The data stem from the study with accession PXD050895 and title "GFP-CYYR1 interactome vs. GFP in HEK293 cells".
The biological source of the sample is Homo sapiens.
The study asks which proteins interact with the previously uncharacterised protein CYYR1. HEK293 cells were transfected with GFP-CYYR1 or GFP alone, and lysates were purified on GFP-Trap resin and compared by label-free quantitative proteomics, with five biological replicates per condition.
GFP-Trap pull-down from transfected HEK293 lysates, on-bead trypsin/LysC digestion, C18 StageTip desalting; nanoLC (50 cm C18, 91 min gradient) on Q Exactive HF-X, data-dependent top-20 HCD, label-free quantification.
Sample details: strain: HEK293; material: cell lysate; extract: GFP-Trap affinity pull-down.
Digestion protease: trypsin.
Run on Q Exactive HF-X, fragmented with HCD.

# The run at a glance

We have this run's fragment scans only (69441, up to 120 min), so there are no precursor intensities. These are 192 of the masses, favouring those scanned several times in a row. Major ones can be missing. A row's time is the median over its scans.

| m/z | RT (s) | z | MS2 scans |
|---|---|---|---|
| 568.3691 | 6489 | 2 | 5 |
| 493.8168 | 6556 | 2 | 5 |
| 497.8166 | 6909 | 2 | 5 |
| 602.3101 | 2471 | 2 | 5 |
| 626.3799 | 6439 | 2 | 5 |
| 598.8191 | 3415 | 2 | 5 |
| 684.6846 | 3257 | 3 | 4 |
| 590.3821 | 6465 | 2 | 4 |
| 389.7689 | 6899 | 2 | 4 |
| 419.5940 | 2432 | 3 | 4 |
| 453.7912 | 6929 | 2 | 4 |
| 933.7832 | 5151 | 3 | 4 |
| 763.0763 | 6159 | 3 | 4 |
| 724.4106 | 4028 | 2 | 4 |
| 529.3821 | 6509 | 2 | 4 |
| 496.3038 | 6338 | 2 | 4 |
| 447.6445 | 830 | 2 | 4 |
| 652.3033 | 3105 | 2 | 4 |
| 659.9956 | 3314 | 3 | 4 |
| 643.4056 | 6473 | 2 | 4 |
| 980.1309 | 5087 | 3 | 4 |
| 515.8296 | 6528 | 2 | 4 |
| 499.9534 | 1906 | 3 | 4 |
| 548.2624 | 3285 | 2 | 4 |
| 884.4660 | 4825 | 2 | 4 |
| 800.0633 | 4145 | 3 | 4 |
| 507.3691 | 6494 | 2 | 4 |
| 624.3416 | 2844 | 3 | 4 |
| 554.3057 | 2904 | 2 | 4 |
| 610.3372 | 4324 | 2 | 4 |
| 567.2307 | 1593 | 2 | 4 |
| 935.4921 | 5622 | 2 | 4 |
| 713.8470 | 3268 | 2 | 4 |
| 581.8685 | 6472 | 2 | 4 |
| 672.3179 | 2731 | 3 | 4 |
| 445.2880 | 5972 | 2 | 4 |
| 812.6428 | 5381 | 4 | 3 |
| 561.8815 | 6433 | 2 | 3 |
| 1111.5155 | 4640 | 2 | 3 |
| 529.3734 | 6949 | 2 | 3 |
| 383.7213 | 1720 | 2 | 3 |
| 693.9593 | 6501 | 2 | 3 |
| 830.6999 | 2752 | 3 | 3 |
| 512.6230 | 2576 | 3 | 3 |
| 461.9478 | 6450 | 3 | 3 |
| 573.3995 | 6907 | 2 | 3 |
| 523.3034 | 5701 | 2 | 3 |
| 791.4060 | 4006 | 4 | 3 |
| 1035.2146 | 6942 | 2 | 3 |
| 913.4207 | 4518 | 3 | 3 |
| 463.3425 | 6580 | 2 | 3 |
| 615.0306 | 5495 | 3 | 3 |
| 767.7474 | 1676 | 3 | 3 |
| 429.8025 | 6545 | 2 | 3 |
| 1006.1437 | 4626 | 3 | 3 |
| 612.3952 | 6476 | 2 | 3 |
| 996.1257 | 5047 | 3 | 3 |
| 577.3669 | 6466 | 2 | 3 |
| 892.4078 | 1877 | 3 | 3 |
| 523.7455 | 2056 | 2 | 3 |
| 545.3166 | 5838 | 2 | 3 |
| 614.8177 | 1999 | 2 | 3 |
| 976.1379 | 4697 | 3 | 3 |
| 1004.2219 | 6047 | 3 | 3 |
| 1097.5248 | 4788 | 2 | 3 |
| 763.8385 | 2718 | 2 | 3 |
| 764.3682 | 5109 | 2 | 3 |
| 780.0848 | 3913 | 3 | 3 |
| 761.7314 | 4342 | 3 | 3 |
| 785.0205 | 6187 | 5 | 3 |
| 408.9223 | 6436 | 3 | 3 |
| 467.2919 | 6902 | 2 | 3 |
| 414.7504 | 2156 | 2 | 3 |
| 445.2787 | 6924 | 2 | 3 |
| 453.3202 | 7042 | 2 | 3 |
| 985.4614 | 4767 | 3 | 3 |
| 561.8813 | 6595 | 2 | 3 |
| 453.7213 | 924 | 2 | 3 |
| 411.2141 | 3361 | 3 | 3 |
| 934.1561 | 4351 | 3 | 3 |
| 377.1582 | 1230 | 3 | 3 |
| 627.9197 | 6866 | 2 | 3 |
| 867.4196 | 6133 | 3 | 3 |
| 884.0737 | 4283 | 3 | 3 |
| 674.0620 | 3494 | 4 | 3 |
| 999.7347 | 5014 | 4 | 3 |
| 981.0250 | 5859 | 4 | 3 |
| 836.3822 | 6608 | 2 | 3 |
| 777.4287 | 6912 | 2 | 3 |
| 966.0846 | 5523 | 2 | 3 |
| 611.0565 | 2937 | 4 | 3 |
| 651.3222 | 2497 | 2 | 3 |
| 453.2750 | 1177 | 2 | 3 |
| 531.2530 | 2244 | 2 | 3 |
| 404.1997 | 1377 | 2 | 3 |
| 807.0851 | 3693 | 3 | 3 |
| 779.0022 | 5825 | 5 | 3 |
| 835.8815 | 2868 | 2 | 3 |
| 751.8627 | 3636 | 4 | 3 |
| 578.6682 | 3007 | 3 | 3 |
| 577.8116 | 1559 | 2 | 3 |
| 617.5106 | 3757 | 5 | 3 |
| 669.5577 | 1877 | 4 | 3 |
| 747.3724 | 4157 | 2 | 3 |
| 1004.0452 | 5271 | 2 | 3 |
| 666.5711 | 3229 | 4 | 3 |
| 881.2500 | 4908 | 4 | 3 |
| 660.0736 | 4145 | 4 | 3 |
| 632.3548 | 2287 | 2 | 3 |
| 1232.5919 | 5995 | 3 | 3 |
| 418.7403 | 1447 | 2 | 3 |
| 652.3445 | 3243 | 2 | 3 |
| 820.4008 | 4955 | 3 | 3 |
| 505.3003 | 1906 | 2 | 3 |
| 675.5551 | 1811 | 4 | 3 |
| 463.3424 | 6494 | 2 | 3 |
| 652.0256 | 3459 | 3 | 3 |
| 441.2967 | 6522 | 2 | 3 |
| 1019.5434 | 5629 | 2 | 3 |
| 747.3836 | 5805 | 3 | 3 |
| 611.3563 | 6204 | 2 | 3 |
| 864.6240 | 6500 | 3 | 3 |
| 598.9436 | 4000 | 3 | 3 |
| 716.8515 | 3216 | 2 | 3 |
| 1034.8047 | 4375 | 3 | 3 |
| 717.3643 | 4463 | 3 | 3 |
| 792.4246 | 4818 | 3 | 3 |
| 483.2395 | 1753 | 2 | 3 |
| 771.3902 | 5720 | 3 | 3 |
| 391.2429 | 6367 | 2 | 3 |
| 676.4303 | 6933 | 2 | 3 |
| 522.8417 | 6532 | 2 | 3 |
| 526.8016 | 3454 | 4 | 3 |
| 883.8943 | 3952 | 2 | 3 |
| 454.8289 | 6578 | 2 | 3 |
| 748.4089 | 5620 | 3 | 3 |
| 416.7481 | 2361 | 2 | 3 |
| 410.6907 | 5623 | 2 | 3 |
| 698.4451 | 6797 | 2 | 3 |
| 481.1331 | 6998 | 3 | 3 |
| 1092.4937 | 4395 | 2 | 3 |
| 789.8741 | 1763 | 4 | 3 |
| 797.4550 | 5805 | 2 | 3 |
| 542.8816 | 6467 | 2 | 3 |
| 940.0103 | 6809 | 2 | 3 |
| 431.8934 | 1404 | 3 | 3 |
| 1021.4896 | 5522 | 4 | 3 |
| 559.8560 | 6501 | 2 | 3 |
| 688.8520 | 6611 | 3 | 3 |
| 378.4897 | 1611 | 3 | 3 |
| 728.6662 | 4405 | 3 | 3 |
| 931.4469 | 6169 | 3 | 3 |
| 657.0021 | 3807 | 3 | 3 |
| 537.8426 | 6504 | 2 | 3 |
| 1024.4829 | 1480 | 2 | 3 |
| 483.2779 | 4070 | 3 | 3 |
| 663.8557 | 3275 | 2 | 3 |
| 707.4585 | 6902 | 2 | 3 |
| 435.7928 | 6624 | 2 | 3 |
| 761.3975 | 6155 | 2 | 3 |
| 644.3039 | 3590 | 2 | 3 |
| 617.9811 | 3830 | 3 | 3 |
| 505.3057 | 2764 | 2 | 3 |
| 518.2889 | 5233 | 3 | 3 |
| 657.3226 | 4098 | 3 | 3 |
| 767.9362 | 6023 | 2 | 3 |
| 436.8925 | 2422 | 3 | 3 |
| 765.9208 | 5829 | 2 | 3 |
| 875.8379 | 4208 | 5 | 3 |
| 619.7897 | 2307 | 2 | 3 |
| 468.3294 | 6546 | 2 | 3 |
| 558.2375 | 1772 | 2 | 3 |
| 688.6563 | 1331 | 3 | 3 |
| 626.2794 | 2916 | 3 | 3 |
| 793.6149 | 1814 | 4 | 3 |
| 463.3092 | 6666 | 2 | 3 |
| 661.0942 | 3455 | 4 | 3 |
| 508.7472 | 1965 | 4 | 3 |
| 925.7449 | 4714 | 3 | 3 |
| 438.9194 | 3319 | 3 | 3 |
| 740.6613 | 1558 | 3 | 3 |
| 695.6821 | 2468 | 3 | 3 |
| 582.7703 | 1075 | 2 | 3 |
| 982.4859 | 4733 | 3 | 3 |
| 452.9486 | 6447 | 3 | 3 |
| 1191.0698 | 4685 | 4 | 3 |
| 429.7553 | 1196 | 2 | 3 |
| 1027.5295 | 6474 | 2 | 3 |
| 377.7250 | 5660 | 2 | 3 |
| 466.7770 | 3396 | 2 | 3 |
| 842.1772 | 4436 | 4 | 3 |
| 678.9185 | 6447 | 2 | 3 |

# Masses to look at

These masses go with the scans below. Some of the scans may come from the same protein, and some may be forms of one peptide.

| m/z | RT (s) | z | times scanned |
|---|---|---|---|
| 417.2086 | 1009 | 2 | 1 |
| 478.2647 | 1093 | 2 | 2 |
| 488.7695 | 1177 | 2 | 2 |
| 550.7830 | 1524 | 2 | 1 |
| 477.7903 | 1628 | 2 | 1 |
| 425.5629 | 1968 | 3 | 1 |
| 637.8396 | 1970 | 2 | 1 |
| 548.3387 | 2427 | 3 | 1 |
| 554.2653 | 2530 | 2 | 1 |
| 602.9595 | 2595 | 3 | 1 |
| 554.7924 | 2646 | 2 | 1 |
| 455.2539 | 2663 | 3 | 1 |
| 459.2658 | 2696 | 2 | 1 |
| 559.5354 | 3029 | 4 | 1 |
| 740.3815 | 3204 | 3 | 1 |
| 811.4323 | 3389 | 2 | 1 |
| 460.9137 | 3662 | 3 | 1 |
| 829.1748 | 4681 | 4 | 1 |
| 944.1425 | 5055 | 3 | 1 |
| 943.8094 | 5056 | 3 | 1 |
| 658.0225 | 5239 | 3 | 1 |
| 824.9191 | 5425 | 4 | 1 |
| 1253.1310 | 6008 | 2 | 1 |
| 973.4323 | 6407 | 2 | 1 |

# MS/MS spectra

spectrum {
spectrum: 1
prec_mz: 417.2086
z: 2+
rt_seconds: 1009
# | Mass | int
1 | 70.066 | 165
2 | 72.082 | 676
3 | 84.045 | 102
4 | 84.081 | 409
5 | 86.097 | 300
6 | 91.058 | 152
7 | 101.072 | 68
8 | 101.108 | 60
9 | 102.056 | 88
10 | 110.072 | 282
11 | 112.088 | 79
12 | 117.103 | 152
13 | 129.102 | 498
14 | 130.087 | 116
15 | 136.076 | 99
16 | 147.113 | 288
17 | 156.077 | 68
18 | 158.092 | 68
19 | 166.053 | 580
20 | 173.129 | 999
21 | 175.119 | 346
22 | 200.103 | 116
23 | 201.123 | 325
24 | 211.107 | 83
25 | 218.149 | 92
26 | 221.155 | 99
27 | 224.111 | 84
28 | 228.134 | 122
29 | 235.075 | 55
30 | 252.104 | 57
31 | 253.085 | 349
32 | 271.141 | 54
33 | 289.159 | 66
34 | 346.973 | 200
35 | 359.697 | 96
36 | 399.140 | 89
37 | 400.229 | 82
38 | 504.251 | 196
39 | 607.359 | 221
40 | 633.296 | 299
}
Candidates:
1. SLESQGGR (good, 95%)
Protein: CWF19-like protein 2 (CWF19L2, Q2TBE0)
Explained peaks: 173.13 a2, 175.12 y1, 201.12 b2, 86.10 imm. L/I, 633.30 y6, 504.25 y5, 84.05 imm. E-18, 102.06 imm. E, 112.09 imm. R-17, 101.07 imm. Q, 158.09 y1-17, 289.16 y3

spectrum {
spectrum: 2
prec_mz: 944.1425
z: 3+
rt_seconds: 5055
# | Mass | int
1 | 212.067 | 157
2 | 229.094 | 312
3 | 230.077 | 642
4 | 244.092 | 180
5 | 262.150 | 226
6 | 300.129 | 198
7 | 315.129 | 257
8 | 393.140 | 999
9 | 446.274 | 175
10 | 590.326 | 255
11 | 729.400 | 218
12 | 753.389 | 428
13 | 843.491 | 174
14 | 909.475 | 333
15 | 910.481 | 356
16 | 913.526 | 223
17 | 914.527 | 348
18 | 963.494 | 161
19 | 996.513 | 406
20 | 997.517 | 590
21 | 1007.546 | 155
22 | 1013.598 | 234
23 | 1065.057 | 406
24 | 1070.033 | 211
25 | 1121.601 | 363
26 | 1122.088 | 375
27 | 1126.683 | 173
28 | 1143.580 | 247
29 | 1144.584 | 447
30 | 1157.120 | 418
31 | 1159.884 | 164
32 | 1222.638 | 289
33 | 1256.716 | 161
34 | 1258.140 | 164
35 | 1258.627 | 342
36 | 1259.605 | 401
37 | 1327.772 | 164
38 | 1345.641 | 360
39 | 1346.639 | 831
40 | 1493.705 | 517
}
Candidates:
1. ANEAMAIDTLLISDELFRHQDVATR picked at isotope +1 (good, 90%)
Protein: Protein pelota homolog (PELO, Q9BRX2)
Explained peaks: 1144.58 b11 isotope, 1157.12 y20^2+, 1065.06 y18^2+, 1121.60 y19^2+, 1222.64 y21^2+, 315.13 b3, 1143.58 b11, 446.27 y4, 1007.55 y17^2+

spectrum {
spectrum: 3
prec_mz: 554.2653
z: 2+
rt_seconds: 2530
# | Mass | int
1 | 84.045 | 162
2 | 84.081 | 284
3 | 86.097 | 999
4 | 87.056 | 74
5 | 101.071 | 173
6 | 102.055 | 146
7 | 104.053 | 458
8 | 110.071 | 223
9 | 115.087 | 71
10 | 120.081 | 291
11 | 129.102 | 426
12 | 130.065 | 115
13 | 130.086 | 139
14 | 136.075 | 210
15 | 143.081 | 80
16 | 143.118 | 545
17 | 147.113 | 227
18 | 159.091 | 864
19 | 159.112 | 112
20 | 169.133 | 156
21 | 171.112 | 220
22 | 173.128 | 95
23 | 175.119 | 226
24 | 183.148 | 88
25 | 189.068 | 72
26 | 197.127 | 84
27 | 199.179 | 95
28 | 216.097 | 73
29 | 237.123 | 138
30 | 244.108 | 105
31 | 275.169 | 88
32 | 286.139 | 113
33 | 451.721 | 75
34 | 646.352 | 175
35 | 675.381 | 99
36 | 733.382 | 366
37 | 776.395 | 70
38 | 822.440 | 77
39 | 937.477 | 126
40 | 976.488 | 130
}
Candidates:
1. MGWSGSGGLGAK (firm, 99%)
Protein: Calcium homeostasis endoplasmic reticulum protein (CHERP, Q8IWX8)
Explained peaks: 86.10 imm. L/I, 159.09 imm. W, 143.12 int. GL-28, 104.05 imm. M, 129.10 y1-18, 733.38 y9, 84.08 imm. K-17, 147.11 y1, 171.11 int. GL, 646.35 y8, 130.09 y1-17, 976.49 y11, 244.11 int. GW, 275.17 y3, 451.72 y10-17^2+, 189.07 b2

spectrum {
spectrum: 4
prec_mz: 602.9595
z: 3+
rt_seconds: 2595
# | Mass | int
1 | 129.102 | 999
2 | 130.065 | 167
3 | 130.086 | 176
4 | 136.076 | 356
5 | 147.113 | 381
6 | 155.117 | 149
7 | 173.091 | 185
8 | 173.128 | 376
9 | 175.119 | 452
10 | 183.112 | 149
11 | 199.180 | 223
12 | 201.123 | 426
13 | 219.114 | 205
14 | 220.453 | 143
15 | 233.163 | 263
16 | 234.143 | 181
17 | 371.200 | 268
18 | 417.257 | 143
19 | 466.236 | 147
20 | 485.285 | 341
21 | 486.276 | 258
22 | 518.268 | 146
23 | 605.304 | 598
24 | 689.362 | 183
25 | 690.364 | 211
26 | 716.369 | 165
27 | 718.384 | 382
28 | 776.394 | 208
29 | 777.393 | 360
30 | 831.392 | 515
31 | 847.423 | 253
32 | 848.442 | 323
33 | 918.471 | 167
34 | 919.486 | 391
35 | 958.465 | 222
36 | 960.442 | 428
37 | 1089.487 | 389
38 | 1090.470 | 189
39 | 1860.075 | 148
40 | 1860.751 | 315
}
Candidates:
1. FLRPSDDEELSFHSK (firm, 99%)
Protein: CWF19-like protein 2 (CWF19L2, Q2TBE0)
Explained peaks: 129.10 y1-18, 605.30 y5, 831.39 b7, 960.44 b8, 1089.49 b9, 718.38 y6, 147.11 y1, 371.20 y3, 233.16 a2, 847.42 y7, 958.47 y8-18, 234.14 y2, 130.09 y1-17, 716.37 b6, 518.27 y4, 417.26 b3

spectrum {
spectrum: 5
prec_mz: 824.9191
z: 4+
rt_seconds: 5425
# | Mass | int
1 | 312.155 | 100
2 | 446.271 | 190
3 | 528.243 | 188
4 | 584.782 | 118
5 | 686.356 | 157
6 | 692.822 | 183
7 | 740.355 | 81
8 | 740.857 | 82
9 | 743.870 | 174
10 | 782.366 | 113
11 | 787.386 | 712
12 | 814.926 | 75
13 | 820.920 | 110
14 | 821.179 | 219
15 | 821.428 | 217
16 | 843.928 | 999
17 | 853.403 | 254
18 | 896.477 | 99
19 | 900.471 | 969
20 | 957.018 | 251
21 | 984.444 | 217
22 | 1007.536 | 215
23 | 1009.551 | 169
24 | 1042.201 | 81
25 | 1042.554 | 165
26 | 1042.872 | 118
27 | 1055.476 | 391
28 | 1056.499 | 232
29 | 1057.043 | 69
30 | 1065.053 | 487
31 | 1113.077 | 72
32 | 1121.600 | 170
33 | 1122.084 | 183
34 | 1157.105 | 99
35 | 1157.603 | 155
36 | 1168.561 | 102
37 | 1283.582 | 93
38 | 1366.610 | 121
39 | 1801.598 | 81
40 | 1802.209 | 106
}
Candidates:
1. (-17.03)-QVEKANEAMAIDTLLISDELFRHQDVATR (good, 90%)
Protein: Protein pelota homolog (PELO, Q9BRX2)
Explained peaks: 843.93 y14^2+, 900.47 y15^2+, 787.39 y13^2+, 1065.05 y18^2+, 1055.48 b10, 853.40 b8, 957.02 y16^2+, 984.44 b9, 1007.54 y17^2+, 446.27 y4, 528.24 b10^2+, 692.82 b13^2+, 743.87 y12^2+, 1121.60 y19^2+, 686.36 y11^2+, 1157.60 y20^2+ isotope, 584.78 b11^2+, 782.37 b7, 1168.56 b11, 312.16 a3, 1157.11 y20^2+, 1283.58 b12, 740.86 b14-17^2+, 740.36 b14-18^2+, 1113.08 y19-17^2+

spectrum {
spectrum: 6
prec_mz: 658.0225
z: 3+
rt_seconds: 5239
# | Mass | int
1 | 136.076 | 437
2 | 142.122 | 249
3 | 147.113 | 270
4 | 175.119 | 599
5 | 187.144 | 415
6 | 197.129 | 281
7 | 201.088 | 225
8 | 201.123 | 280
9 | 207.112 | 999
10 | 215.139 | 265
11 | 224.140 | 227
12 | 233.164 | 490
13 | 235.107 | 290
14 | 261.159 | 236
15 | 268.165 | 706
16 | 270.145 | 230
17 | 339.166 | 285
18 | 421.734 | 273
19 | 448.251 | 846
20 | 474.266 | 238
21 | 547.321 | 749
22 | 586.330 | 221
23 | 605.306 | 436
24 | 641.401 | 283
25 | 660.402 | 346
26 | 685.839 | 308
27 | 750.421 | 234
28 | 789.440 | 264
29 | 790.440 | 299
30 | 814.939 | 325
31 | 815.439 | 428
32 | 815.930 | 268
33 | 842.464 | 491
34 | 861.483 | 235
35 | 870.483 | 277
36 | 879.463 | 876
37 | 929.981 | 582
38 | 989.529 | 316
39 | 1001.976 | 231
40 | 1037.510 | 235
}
Candidates:
1. LTEECDLLIEIIQQRR (good, 90%)
Protein: E3 ubiquitin-protein ligase Midline-1 (MID1, O15344)
Explained peaks: 879.46 y14^2+, 175.12 y1, 929.98 y15^2+, 815.44 y13^2+ isotope, 187.14 a2, 814.94 y13^2+, 641.40 y10^2+, 197.13 b2-18, 215.14 b2, 750.42 y12^2+

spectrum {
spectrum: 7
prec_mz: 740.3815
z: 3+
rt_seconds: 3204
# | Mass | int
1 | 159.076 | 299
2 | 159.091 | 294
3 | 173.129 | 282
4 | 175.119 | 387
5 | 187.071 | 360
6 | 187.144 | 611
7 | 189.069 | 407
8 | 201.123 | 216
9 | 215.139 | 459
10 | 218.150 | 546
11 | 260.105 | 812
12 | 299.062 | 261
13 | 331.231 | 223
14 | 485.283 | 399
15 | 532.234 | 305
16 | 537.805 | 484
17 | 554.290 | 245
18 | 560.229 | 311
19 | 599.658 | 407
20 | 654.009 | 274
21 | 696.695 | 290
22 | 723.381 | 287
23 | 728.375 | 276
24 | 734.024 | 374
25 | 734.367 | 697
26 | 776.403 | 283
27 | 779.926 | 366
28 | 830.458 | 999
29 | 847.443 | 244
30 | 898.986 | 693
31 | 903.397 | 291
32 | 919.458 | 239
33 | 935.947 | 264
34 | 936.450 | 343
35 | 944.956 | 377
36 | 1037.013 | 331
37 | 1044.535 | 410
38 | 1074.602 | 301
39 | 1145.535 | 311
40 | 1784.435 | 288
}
Candidates:
1. MGAYHTIELEPNRQFTLAK (firm, 99%)
Protein: Protein pelota homolog (PELO, Q9BRX2)
Explained peaks: 830.46 y14^2+, 260.11 b3, 734.37 precursor-18^3+, 898.99 y15^2+, 187.14 int. TI-28, 218.15 y2, 537.81 y9^2+, 215.14 int. TI, 1044.54 y18^2+, 189.07 b2, 944.96 b16^2+, 779.93 y13^2+, 936.45 b16-17^2+, 1037.01 b18^2+, 560.23 b5, 1145.54 b10, 532.23 a5, 1074.60 y9, 903.40 b8, 696.70 y18^3+, 723.38 y12^2+, 654.01 y16^3+, 935.95 b16-18^2+, 331.23 y3, 201.12 y2-17

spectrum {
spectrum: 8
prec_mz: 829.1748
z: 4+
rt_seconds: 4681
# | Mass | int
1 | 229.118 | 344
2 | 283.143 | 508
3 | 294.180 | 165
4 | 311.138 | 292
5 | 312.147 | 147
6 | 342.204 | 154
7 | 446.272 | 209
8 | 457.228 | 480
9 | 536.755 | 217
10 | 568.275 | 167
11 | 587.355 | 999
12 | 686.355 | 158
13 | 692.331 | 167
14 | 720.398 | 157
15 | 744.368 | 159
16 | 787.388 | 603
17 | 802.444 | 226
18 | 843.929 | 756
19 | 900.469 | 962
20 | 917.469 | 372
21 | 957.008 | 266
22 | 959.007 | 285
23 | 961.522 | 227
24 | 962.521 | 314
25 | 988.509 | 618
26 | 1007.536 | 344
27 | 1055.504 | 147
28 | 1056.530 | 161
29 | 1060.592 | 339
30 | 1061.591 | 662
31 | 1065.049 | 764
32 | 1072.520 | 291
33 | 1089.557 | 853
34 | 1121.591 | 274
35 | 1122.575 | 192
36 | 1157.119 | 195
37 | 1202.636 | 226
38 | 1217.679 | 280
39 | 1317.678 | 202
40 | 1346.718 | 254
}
Compared with scan 5, the neutral mass is about 17.02 Da heavier. The peaks in common include scan 5's y13^2+, y14^2+, y15^2+, y16^2+, y17^2+, y18^2+, y19^2+ and y20^2+. Moved by the same mass, divided by the ion's charge: scan 5's b10 to 1072.52, b10^2+ to 536.76.
Candidates:
1. QVEKANEAMAIDTLLISDELFRHQDVATR (good, 90%)
Protein: Protein pelota homolog (PELO, Q9BRX2)
Explained peaks: 900.47 y15^2+, 1065.05 y18^2+, 843.93 y14^2+, 787.39 y13^2+, 1007.54 y17^2+, 1072.52 b10, 1121.59 y19^2+, 957.01 y16^2+, 536.76 b10^2+, 446.27 y4, 1157.12 y20^2+, 692.33 b13-18^2+, 1056.53 y18-17^2+, 686.36 y11^2+

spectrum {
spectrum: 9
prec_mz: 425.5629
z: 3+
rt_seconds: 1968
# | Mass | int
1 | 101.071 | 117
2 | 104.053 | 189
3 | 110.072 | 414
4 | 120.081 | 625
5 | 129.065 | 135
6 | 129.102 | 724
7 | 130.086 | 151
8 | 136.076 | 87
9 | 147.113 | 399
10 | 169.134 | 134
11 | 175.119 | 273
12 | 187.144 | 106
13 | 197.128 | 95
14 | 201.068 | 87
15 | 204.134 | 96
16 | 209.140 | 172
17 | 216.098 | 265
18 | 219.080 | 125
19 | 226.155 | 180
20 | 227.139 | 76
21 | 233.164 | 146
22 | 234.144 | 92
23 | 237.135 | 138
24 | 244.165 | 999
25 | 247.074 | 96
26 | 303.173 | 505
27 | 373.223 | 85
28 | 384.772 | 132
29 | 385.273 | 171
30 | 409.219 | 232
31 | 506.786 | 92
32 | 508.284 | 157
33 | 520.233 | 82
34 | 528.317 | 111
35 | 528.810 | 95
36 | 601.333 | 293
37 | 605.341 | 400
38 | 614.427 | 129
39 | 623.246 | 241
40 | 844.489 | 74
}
Candidates:
1. TNSQPFKLDPK (good, 90%)
Protein: E3 ubiquitin-protein ligase Midline-1 (MID1, O15344) (or a close relative)
Explained peaks: 244.17 y2, 129.10 y1-18, 120.08 imm. F, 147.11 y1, 601.33 int. PFKLD, 216.10 b2, 226.16 y2-18, 130.09 y1-17, 101.07 imm. Q, 373.22 int. PFK, 227.14 y2-17, 844.49 y7

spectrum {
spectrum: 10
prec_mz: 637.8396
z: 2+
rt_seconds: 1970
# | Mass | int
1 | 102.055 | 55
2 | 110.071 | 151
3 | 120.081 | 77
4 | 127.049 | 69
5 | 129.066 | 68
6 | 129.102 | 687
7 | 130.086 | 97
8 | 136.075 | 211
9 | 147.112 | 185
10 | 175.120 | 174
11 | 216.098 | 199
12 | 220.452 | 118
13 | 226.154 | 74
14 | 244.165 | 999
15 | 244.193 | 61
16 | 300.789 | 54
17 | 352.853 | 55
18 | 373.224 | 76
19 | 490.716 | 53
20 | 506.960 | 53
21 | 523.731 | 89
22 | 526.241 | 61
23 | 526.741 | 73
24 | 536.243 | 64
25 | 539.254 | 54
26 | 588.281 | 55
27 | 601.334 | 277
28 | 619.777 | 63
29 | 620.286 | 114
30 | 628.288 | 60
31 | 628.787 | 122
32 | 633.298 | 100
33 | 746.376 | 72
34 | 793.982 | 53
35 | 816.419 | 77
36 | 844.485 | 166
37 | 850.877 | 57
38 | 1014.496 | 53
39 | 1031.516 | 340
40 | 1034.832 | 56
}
Same neutral mass as scan 9, at another charge and at about the same time. Recurring here: scan 9's b2, y1, y2 and y7.
Candidates:
1. TNSQPFKLDPK (good, 90%)
Protein: E3 ubiquitin-protein ligase Midline-1 (MID1, O15344) (or a close relative)
Explained peaks: 244.17 y2, 129.10 y1-18, 1031.52 b9, 601.33 int. PFKLD, 216.10 b2, 147.11 y1, 844.49 y7, 130.09 y1-17, 120.08 imm. F, 373.22 int. PFK, 226.15 y2-18, 1014.50 b9-17

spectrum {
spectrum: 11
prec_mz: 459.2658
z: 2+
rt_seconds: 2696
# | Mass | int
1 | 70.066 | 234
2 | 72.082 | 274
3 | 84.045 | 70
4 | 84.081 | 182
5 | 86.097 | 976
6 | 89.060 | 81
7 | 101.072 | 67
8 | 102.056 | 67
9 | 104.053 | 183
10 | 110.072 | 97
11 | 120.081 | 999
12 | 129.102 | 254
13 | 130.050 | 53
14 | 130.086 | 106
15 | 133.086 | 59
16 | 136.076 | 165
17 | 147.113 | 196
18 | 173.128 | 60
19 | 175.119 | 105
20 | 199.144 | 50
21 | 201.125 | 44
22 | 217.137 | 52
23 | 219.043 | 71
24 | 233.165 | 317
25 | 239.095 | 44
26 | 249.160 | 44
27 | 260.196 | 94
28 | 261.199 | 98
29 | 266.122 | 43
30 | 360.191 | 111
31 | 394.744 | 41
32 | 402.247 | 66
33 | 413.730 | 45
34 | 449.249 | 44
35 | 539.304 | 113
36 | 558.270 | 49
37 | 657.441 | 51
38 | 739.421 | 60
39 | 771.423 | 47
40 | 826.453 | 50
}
Candidates:
1. (+42.01)-SMLRLQK (firm, 98%)
Protein: Large ribosomal subunit protein eL19 (RPL19, P84098)
Explained peaks: 86.10 imm. L/I, 129.10 y1-18, 147.11 y1, 104.05 imm. M, 84.08 imm. K-17, 130.09 y1-17, 84.05 imm. Q-17, 102.06 a1, 101.07 imm. Q, 130.05 b1, 657.44 y5, 771.42 b6, 394.74 y6^2+
Likely interfering peptide: FICDASSLHQVR/3 at m/z 459.23, with 175.12 y1, 402.25 y3, 539.30 y4, 739.42 y6, 826.45 y7

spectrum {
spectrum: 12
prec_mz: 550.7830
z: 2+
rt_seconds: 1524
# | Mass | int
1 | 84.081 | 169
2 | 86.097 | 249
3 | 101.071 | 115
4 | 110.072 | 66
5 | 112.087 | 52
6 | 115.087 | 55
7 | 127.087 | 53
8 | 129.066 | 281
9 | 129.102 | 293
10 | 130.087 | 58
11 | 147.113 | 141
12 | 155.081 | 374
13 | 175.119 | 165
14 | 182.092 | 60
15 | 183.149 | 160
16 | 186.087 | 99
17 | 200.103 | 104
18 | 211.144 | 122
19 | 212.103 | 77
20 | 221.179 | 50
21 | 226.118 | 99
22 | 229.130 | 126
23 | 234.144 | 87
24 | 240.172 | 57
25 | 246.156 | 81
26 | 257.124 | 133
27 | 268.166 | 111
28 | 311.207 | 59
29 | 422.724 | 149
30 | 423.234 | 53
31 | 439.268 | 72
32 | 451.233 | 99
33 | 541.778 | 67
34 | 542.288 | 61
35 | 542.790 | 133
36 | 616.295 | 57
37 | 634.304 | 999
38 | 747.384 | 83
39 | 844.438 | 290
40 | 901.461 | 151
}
Candidates:
1. AGAGPLPSSESK (firm, 99%)
Protein: WD repeat-containing protein WRAP73 (WRAP73, Q9P2S5)
Explained peaks: 634.30 y6, 155.08 int. GP, 129.10 y1-18, 844.44 y8, 129.07 b2, 86.10 imm. L/I, 84.08 imm. K-17, 183.15 int. PL-28, 901.46 y9, 422.72 y8^2+, 147.11 y1, 257.12 b4, 229.13 a4, 211.14 int. PL, 101.07 a2, 268.17 int. GPL, 200.10 b3, 226.12 int. AGP, 451.23 y9^2+, 186.09 int. GAG, 234.14 y2, 747.38 y7, 541.78 precursor-18^2+, 182.09 b3-18, 130.09 y1-17, 616.30 y6-18, 127.09 int. GP-28

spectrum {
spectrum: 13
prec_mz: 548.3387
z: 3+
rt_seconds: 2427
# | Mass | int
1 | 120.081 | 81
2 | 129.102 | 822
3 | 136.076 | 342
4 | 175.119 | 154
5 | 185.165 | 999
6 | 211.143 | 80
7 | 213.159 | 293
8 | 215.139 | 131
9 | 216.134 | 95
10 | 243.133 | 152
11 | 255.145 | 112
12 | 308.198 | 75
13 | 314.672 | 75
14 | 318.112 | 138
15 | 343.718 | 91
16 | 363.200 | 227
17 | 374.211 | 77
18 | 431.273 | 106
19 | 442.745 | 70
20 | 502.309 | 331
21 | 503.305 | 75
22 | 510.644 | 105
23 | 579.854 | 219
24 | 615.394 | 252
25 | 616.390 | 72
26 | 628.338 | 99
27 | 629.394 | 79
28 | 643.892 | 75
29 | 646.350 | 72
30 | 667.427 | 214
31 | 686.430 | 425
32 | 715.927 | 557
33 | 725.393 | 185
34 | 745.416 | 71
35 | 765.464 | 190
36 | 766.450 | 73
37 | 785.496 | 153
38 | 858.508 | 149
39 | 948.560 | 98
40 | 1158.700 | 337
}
Candidates:
1. IVGSKPLYVALAQRK (firm, 99%)
Protein: Polyadenylate-binding protein 4 (PABPC4, Q13310)
Explained peaks: 185.17 a2, 129.10 y1-18, 715.93 y13^2+, 686.43 y6, 136.08 imm. Y, 1158.70 y10, 502.31 y4, 213.16 b2, 615.39 y5, 579.85 y10^2+, 765.46 y14^2+, 785.50 y7, 858.51 b8, 431.27 y3, 510.64 y14^3+, 948.56 y8, 216.13 int. SK, 343.72 y6^2+, 211.14 int. PL, 308.20 y5^2+

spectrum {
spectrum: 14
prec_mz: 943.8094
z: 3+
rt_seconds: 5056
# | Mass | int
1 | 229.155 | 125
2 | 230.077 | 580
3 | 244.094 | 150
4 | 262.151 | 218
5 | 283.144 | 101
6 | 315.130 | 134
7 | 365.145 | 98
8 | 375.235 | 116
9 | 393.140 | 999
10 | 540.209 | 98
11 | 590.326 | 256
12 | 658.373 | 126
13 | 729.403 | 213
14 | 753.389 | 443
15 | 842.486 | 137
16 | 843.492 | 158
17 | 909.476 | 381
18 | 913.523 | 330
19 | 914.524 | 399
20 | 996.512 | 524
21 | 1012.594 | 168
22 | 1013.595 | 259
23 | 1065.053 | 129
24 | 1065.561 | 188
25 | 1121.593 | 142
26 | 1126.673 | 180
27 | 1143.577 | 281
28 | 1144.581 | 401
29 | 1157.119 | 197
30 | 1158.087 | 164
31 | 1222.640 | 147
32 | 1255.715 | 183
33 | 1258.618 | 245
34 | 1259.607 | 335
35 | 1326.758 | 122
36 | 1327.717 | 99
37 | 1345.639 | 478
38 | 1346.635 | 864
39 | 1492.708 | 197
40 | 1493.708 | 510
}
Relative to scan 8, the neutral mass is about 484.26 Da lighter. Shared peaks include that scan's y18^2+, y19^2+ and y20^2+.
Candidates:
1. ANEAMAIDTLLISDELFRHQDVATR (good, 90%)
Protein: Protein pelota homolog (PELO, Q9BRX2)
Explained peaks: 1143.58 b11, 1157.12 y20^2+, 1065.56 y18^2+ isotope, 1222.64 y21^2+, 1121.59 y19^2+, 315.13 b3, 1065.05 y18^2+
Likely interfering peptide: NEEDAAELVALAQAVNAR/2 at m/z 942.47, with 244.09 b2, 729.40 y7, 842.49 y8, 913.52 y9, 1012.59 y10

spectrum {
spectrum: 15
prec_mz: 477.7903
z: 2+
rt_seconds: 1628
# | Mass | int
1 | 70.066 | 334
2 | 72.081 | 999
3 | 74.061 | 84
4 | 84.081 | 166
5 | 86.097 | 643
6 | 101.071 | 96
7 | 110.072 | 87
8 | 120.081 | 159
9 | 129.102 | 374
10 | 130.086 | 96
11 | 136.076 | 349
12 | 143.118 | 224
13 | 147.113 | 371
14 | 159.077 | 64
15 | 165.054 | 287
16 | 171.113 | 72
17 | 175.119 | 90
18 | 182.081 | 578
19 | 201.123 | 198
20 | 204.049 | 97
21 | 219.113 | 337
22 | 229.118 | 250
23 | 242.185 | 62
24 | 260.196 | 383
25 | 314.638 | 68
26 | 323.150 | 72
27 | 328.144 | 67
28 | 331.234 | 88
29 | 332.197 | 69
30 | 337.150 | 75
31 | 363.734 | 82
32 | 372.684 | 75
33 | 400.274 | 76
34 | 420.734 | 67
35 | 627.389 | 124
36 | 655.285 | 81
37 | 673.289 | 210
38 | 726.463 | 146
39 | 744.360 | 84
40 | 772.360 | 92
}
Candidates:
1. VEVNIPRK (firm, 99%)
Protein: Protein pelota homolog (PELO, Q9BRX2)
Explained peaks: 72.08 imm. V, 86.10 imm. L/I, 129.10 y1-18, 147.11 y1, 70.07 imm. P, 229.12 b2, 201.12 a2, 84.08 imm. K-17, 726.46 y6, 627.39 y5, 130.09 y1-17, 363.73 y6^2+

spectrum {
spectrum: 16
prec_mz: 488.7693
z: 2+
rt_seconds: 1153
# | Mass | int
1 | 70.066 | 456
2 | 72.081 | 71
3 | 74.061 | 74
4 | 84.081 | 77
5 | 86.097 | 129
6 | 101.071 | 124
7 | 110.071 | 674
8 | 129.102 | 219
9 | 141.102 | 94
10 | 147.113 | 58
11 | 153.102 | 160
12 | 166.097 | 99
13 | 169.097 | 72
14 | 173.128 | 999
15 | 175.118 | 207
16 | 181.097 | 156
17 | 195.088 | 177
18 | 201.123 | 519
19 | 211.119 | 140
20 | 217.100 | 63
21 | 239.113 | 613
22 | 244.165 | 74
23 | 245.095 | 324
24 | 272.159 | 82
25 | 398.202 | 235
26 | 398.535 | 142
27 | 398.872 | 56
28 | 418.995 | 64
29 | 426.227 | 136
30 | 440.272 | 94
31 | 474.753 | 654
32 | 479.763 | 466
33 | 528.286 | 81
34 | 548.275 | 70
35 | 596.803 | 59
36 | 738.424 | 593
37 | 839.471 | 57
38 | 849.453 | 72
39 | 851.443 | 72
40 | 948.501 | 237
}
Candidates:
1. HTPLPQQR (firm, 99%)
Protein: Telomere length regulation protein TEL2 homolog (TELO2, Q9Y4R8)
Explained peaks: 110.07 imm. H, 239.11 b2, 738.42 y6, 479.76 precursor-18^2+, 70.07 imm. P, 175.12 y1, 211.12 a2, 86.10 imm. L/I, 101.07 imm. Q, 528.29 y4, 74.06 imm. T, 839.47 y7

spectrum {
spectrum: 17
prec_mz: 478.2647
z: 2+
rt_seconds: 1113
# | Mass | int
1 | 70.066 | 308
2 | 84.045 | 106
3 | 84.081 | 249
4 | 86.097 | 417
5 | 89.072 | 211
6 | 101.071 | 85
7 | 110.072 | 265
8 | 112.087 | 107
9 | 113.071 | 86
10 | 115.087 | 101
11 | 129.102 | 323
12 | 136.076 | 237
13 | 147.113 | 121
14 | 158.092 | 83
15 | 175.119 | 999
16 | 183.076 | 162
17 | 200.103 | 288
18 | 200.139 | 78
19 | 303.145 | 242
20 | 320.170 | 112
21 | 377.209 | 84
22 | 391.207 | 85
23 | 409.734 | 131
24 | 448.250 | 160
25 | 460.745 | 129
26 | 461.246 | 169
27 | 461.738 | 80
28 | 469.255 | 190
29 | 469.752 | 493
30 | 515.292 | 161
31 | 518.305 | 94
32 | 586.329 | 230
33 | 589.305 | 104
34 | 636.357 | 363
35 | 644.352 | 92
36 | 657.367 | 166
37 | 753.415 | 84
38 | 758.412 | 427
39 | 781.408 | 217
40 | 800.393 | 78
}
Candidates:
1. RYGFTRR (speculative, 35%)
Protein: Arginine/serine-rich protein 1 (RSRP1, Q9BUV0), if the peptide is right
Explained peaks: 175.12 y1, 469.75 precursor-17^2+, 636.36 y5, 303.15 b2-17, 136.08 imm. Y, 781.41 b6, 469.26 precursor-18^2+, 320.17 b2, 112.09 imm. R-17, 391.21 b6^2+, 753.42 a6, 158.09 y1-17

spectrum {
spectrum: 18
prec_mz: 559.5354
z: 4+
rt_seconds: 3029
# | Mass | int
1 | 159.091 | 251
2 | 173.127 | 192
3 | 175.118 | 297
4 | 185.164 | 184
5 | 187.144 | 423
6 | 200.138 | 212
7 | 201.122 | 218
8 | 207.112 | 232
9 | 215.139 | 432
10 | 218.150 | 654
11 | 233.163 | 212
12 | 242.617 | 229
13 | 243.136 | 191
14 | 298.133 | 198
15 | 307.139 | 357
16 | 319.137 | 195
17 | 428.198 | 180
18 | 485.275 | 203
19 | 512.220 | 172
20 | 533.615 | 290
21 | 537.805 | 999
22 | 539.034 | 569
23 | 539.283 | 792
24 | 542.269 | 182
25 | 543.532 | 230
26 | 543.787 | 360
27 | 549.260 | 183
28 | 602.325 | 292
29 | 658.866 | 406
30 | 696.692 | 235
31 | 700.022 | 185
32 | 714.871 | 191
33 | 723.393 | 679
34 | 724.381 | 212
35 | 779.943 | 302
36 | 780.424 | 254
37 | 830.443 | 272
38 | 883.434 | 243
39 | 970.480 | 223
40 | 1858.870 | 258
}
Relative to scan 7, the neutral mass is about 15.99 Da heavier. Shared peaks include that scan's y2, y9^2+, y12^2+, y13^2+, y14^2+ and y18^3+.
Candidates:
1. M(+15.99)GAYHTIELEPNRQFTLAK (good, 90%)
Protein: Protein pelota homolog (PELO, Q9BRX2)
Explained peaks: 537.81 y9^2+, 723.39 y12^2+, 218.15 y2, 658.87 y11^2+, 543.79 precursor-64^4+ isotope, 779.94 y13^2+, 602.33 y10^2+, 830.44 y14^2+, 696.69 y18^3+, 543.53 precursor-64^4+, 201.12 y2-17, 200.14 y2-18, 714.87 y12-17^2+, 512.22 b5-64

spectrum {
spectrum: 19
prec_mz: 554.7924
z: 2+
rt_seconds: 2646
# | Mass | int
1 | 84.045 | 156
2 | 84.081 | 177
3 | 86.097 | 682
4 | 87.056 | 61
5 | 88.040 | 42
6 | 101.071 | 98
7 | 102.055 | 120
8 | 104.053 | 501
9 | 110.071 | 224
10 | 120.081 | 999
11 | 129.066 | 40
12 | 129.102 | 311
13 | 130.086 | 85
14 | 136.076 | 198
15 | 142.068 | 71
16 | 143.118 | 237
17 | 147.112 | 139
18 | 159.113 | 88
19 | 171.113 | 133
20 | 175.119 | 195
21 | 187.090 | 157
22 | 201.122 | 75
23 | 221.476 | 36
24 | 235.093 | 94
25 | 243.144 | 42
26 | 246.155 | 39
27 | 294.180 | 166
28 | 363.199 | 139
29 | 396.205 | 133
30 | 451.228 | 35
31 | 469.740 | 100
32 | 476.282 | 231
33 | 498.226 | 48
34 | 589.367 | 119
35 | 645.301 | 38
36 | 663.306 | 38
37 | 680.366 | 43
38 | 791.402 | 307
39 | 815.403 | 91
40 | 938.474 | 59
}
Candidates:
1. GLFPERDFK (firm, 99%)
Protein: Integrator complex assembly factor WDR73 (WDR73, Q6P4I2)
Explained peaks: 120.08 imm. F, 86.10 imm. L/I, 129.10 y1-18, 791.40 y6, 143.12 a2, 84.08 imm. K-17, 294.18 y2, 84.05 imm. E-18, 147.11 y1, 396.21 y6^2+, 171.11 b2, 102.06 imm. E, 469.74 y7^2+, 815.40 b7, 130.09 y1-17, 938.47 y7, 498.23 int. PERD, 88.04 imm. D, 645.30 int. PERDF

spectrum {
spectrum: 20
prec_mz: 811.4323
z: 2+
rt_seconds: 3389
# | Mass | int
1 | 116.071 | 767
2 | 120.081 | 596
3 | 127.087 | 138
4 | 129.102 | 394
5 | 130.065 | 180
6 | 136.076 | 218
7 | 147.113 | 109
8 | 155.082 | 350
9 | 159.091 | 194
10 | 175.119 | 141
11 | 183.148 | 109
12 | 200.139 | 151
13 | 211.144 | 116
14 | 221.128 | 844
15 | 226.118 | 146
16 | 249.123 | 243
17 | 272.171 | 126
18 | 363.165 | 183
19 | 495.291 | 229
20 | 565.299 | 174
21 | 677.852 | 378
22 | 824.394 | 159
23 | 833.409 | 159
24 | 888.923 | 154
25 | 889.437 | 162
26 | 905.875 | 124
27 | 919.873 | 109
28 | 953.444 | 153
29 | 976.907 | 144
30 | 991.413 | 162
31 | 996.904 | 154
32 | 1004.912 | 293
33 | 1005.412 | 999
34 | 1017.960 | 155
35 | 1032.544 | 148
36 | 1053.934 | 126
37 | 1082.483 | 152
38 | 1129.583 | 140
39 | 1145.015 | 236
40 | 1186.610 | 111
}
Candidates:
1. GPLPAGPPPEDVPGPPK (good, 90%)
Protein: F-box/LRR-repeat protein 19 (FBXL19, Q6PCT2)
Explained peaks: 129.10 y1-18, 677.85 y14^2+, 155.08 b2, 495.29 y5, 565.30 y11^2+, 1032.54 y10, 1129.58 y11, 127.09 a2, 1186.61 y12, 147.11 y1

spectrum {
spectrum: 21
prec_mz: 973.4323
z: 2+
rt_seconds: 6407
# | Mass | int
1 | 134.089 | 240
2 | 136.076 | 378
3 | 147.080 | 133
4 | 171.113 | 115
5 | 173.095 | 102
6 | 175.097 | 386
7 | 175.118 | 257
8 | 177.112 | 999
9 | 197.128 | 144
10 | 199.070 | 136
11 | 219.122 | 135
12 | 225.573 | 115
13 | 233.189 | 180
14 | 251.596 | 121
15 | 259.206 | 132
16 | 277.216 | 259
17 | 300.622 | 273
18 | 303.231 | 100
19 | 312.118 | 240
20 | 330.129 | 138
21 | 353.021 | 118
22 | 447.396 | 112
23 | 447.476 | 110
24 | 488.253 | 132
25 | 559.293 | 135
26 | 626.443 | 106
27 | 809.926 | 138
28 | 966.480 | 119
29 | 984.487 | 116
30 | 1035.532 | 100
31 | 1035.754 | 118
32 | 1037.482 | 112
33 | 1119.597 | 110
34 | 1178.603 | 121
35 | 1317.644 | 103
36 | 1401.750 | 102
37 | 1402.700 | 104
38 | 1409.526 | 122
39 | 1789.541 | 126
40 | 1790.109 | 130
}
Candidates: no confident match

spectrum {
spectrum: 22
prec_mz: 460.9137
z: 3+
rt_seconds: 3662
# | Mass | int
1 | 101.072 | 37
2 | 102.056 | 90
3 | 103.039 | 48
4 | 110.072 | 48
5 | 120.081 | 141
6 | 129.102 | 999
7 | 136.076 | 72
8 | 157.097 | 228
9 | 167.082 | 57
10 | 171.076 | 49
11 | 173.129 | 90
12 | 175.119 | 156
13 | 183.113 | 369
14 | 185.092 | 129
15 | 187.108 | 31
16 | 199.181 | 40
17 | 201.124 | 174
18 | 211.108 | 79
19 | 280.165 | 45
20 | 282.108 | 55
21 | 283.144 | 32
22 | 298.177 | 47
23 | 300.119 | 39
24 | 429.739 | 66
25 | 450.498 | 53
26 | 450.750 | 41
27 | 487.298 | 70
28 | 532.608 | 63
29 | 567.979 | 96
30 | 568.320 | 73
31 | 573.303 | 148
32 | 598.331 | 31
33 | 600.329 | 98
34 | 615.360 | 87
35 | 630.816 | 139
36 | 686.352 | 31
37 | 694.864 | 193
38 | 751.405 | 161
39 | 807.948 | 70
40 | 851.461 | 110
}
Candidates:
1. FYEQVVQAIQR (good, 90%)
Protein: Protein pelota homolog (PELO, Q9BRX2)
Explained peaks: 175.12 y1, 120.08 imm. F, 102.06 imm. E, 615.36 y5, 136.08 imm. Y, 487.30 y4, 101.07 imm. Q, 283.14 a2, 598.33 y5-17

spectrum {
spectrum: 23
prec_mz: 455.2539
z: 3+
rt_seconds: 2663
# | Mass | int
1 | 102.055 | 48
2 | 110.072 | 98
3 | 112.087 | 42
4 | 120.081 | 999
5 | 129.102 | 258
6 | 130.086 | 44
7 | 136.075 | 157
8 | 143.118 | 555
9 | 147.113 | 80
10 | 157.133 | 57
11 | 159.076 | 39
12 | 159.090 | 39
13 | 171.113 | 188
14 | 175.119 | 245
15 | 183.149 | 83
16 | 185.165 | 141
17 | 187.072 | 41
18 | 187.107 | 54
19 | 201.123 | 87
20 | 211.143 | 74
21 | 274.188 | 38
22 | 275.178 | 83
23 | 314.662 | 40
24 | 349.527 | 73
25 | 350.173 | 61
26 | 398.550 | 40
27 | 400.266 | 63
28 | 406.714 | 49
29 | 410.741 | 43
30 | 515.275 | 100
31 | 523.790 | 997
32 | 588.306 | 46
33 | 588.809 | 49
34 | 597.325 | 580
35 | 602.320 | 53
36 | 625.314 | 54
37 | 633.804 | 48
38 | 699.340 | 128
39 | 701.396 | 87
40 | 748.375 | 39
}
Relative to scan 19, this peptide measures about 255.17 Da heavier. Recurring here: scan 19's b2. Moved by the same mass, divided by the ion's charge: scan 19's y6^2+ to 523.79 (y8^2+ here), y7^2+ to 597.33 (y9^2+ here).
Candidates:
1. GLFPERDFKVR (firm, 99%)
Protein: Integrator complex assembly factor WDR73 (WDR73, Q6P4I2)
Explained peaks: 120.08 imm. F, 523.79 y8^2+, 597.33 y9^2+, 143.12 a2, 175.12 y1, 171.11 b2, 515.28 y8-17^2+, 275.18 y4^2+, 349.53 y8^3+, 588.81 y9-17^2+, 102.06 imm. E, 410.74 y6^2+, 112.09 imm. R-17, 398.55 y9^3+, 274.19 y2

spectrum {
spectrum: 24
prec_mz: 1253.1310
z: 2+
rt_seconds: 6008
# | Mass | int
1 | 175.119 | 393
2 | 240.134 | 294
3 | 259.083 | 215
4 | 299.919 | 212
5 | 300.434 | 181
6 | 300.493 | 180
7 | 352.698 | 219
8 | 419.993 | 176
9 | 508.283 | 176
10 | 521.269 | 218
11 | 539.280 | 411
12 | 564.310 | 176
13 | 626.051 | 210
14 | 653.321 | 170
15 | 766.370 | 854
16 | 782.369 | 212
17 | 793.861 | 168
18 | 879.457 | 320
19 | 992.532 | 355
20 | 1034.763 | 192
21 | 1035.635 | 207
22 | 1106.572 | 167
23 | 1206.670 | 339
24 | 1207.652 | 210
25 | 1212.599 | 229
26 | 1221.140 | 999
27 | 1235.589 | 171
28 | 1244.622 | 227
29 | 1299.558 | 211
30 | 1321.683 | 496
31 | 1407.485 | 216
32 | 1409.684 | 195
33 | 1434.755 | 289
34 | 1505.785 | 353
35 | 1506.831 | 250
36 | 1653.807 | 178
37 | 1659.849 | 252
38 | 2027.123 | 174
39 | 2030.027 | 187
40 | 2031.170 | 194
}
Candidates:
1. (-17.03)-QVEKANEAM(+15.99)AIDTLLISDELFR (good, 90%)
Protein: Protein pelota homolog (PELO, Q9BRX2)
Explained peaks: 766.37 y6, 1321.68 y11, 539.28 b5, 175.12 y1, 992.53 y8, 1206.67 y10, 879.46 y7, 1244.62 precursor-17^2+, 521.27 b5-18, 782.37 b7, 564.31 y4, 1235.59 b12-64, 653.32 b6

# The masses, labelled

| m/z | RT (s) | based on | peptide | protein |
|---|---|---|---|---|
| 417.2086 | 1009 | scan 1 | SLESQGGR | CWF19L2 |
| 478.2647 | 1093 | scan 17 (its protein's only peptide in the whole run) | RYGFTRR (only a guess) | RSRP1, if the peptide is right (rests on one peptide) |
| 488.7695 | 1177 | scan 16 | HTPLPQQR | TELO2 |
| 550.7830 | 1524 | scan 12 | AGAGPLPSSESK | WRAP73 |
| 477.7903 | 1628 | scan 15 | VEVNIPRK | PELO |
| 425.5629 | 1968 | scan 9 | TNSQPFKLDPK | MID1 (or a close relative) |
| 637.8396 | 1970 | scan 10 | TNSQPFKLDPK | MID1 (or a close relative) |
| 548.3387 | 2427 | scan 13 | IVGSKPLYVALAQRK | PABPC4 |
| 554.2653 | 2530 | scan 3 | MGWSGSGGLGAK | CHERP |
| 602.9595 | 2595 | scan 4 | FLRPSDDEELSFHSK | CWF19L2 |
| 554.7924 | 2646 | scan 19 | GLFPERDFK | WDR73 |
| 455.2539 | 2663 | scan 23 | GLFPERDFKVR | WDR73 |
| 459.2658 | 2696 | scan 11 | (+42.01)-SMLRLQK | RPL19 |
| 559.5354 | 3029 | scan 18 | M(+15.99)GAYHTIELEPNRQFTLAK | PELO |
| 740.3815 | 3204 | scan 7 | MGAYHTIELEPNRQFTLAK | PELO |
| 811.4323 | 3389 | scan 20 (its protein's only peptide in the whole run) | GPLPAGPPPEDVPGPPK | FBXL19 (rests on one peptide) |
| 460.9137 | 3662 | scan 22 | FYEQVVQAIQR | PELO |
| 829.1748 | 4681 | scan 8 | QVEKANEAMAIDTLLISDELFRHQDVATR | PELO |
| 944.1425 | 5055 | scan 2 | ANEAMAIDTLLISDELFRHQDVATR picked at isotope +1 | PELO |
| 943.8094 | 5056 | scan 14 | ANEAMAIDTLLISDELFRHQDVATR | PELO |
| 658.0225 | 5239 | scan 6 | LTEECDLLIEIIQQRR | MID1 |
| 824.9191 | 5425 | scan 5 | (-17.03)-QVEKANEAMAIDTLLISDELFRHQDVATR | PELO |
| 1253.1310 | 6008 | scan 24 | (-17.03)-QVEKANEAM(+15.99)AIDTLLISDELFR | PELO |
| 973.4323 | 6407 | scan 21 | not assigned | - |

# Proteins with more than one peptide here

- Scans 1 and 4: 2 peptides of CWF19-like protein 2 (CWF19L2, Q2TBE0). These scans cover residues 368-382 and 566-573 of its 894 residues.
- Scans 2, 5, 7, 8, 14, 15, 18, 22 and 24: 6 peptides of Protein pelota homolog (PELO, Q9BRX2). These scans cover residues 96-114, 163-170, 185-195 and 298-326 of its 385 residues.
- Scans 6, 9 and 10: 2 peptides of E3 ubiquitin-protein ligase Midline-1 (MID1, O15344). These scans cover residues 262-277 and 481-491 of its 667 residues. 1 of the peptides could also come from a close relative.
- Scans 19 and 23: 2 peptides of Integrator complex assembly factor WDR73 (WDR73, Q6P4I2). These scans cover residues 67-77 of its 378 residues.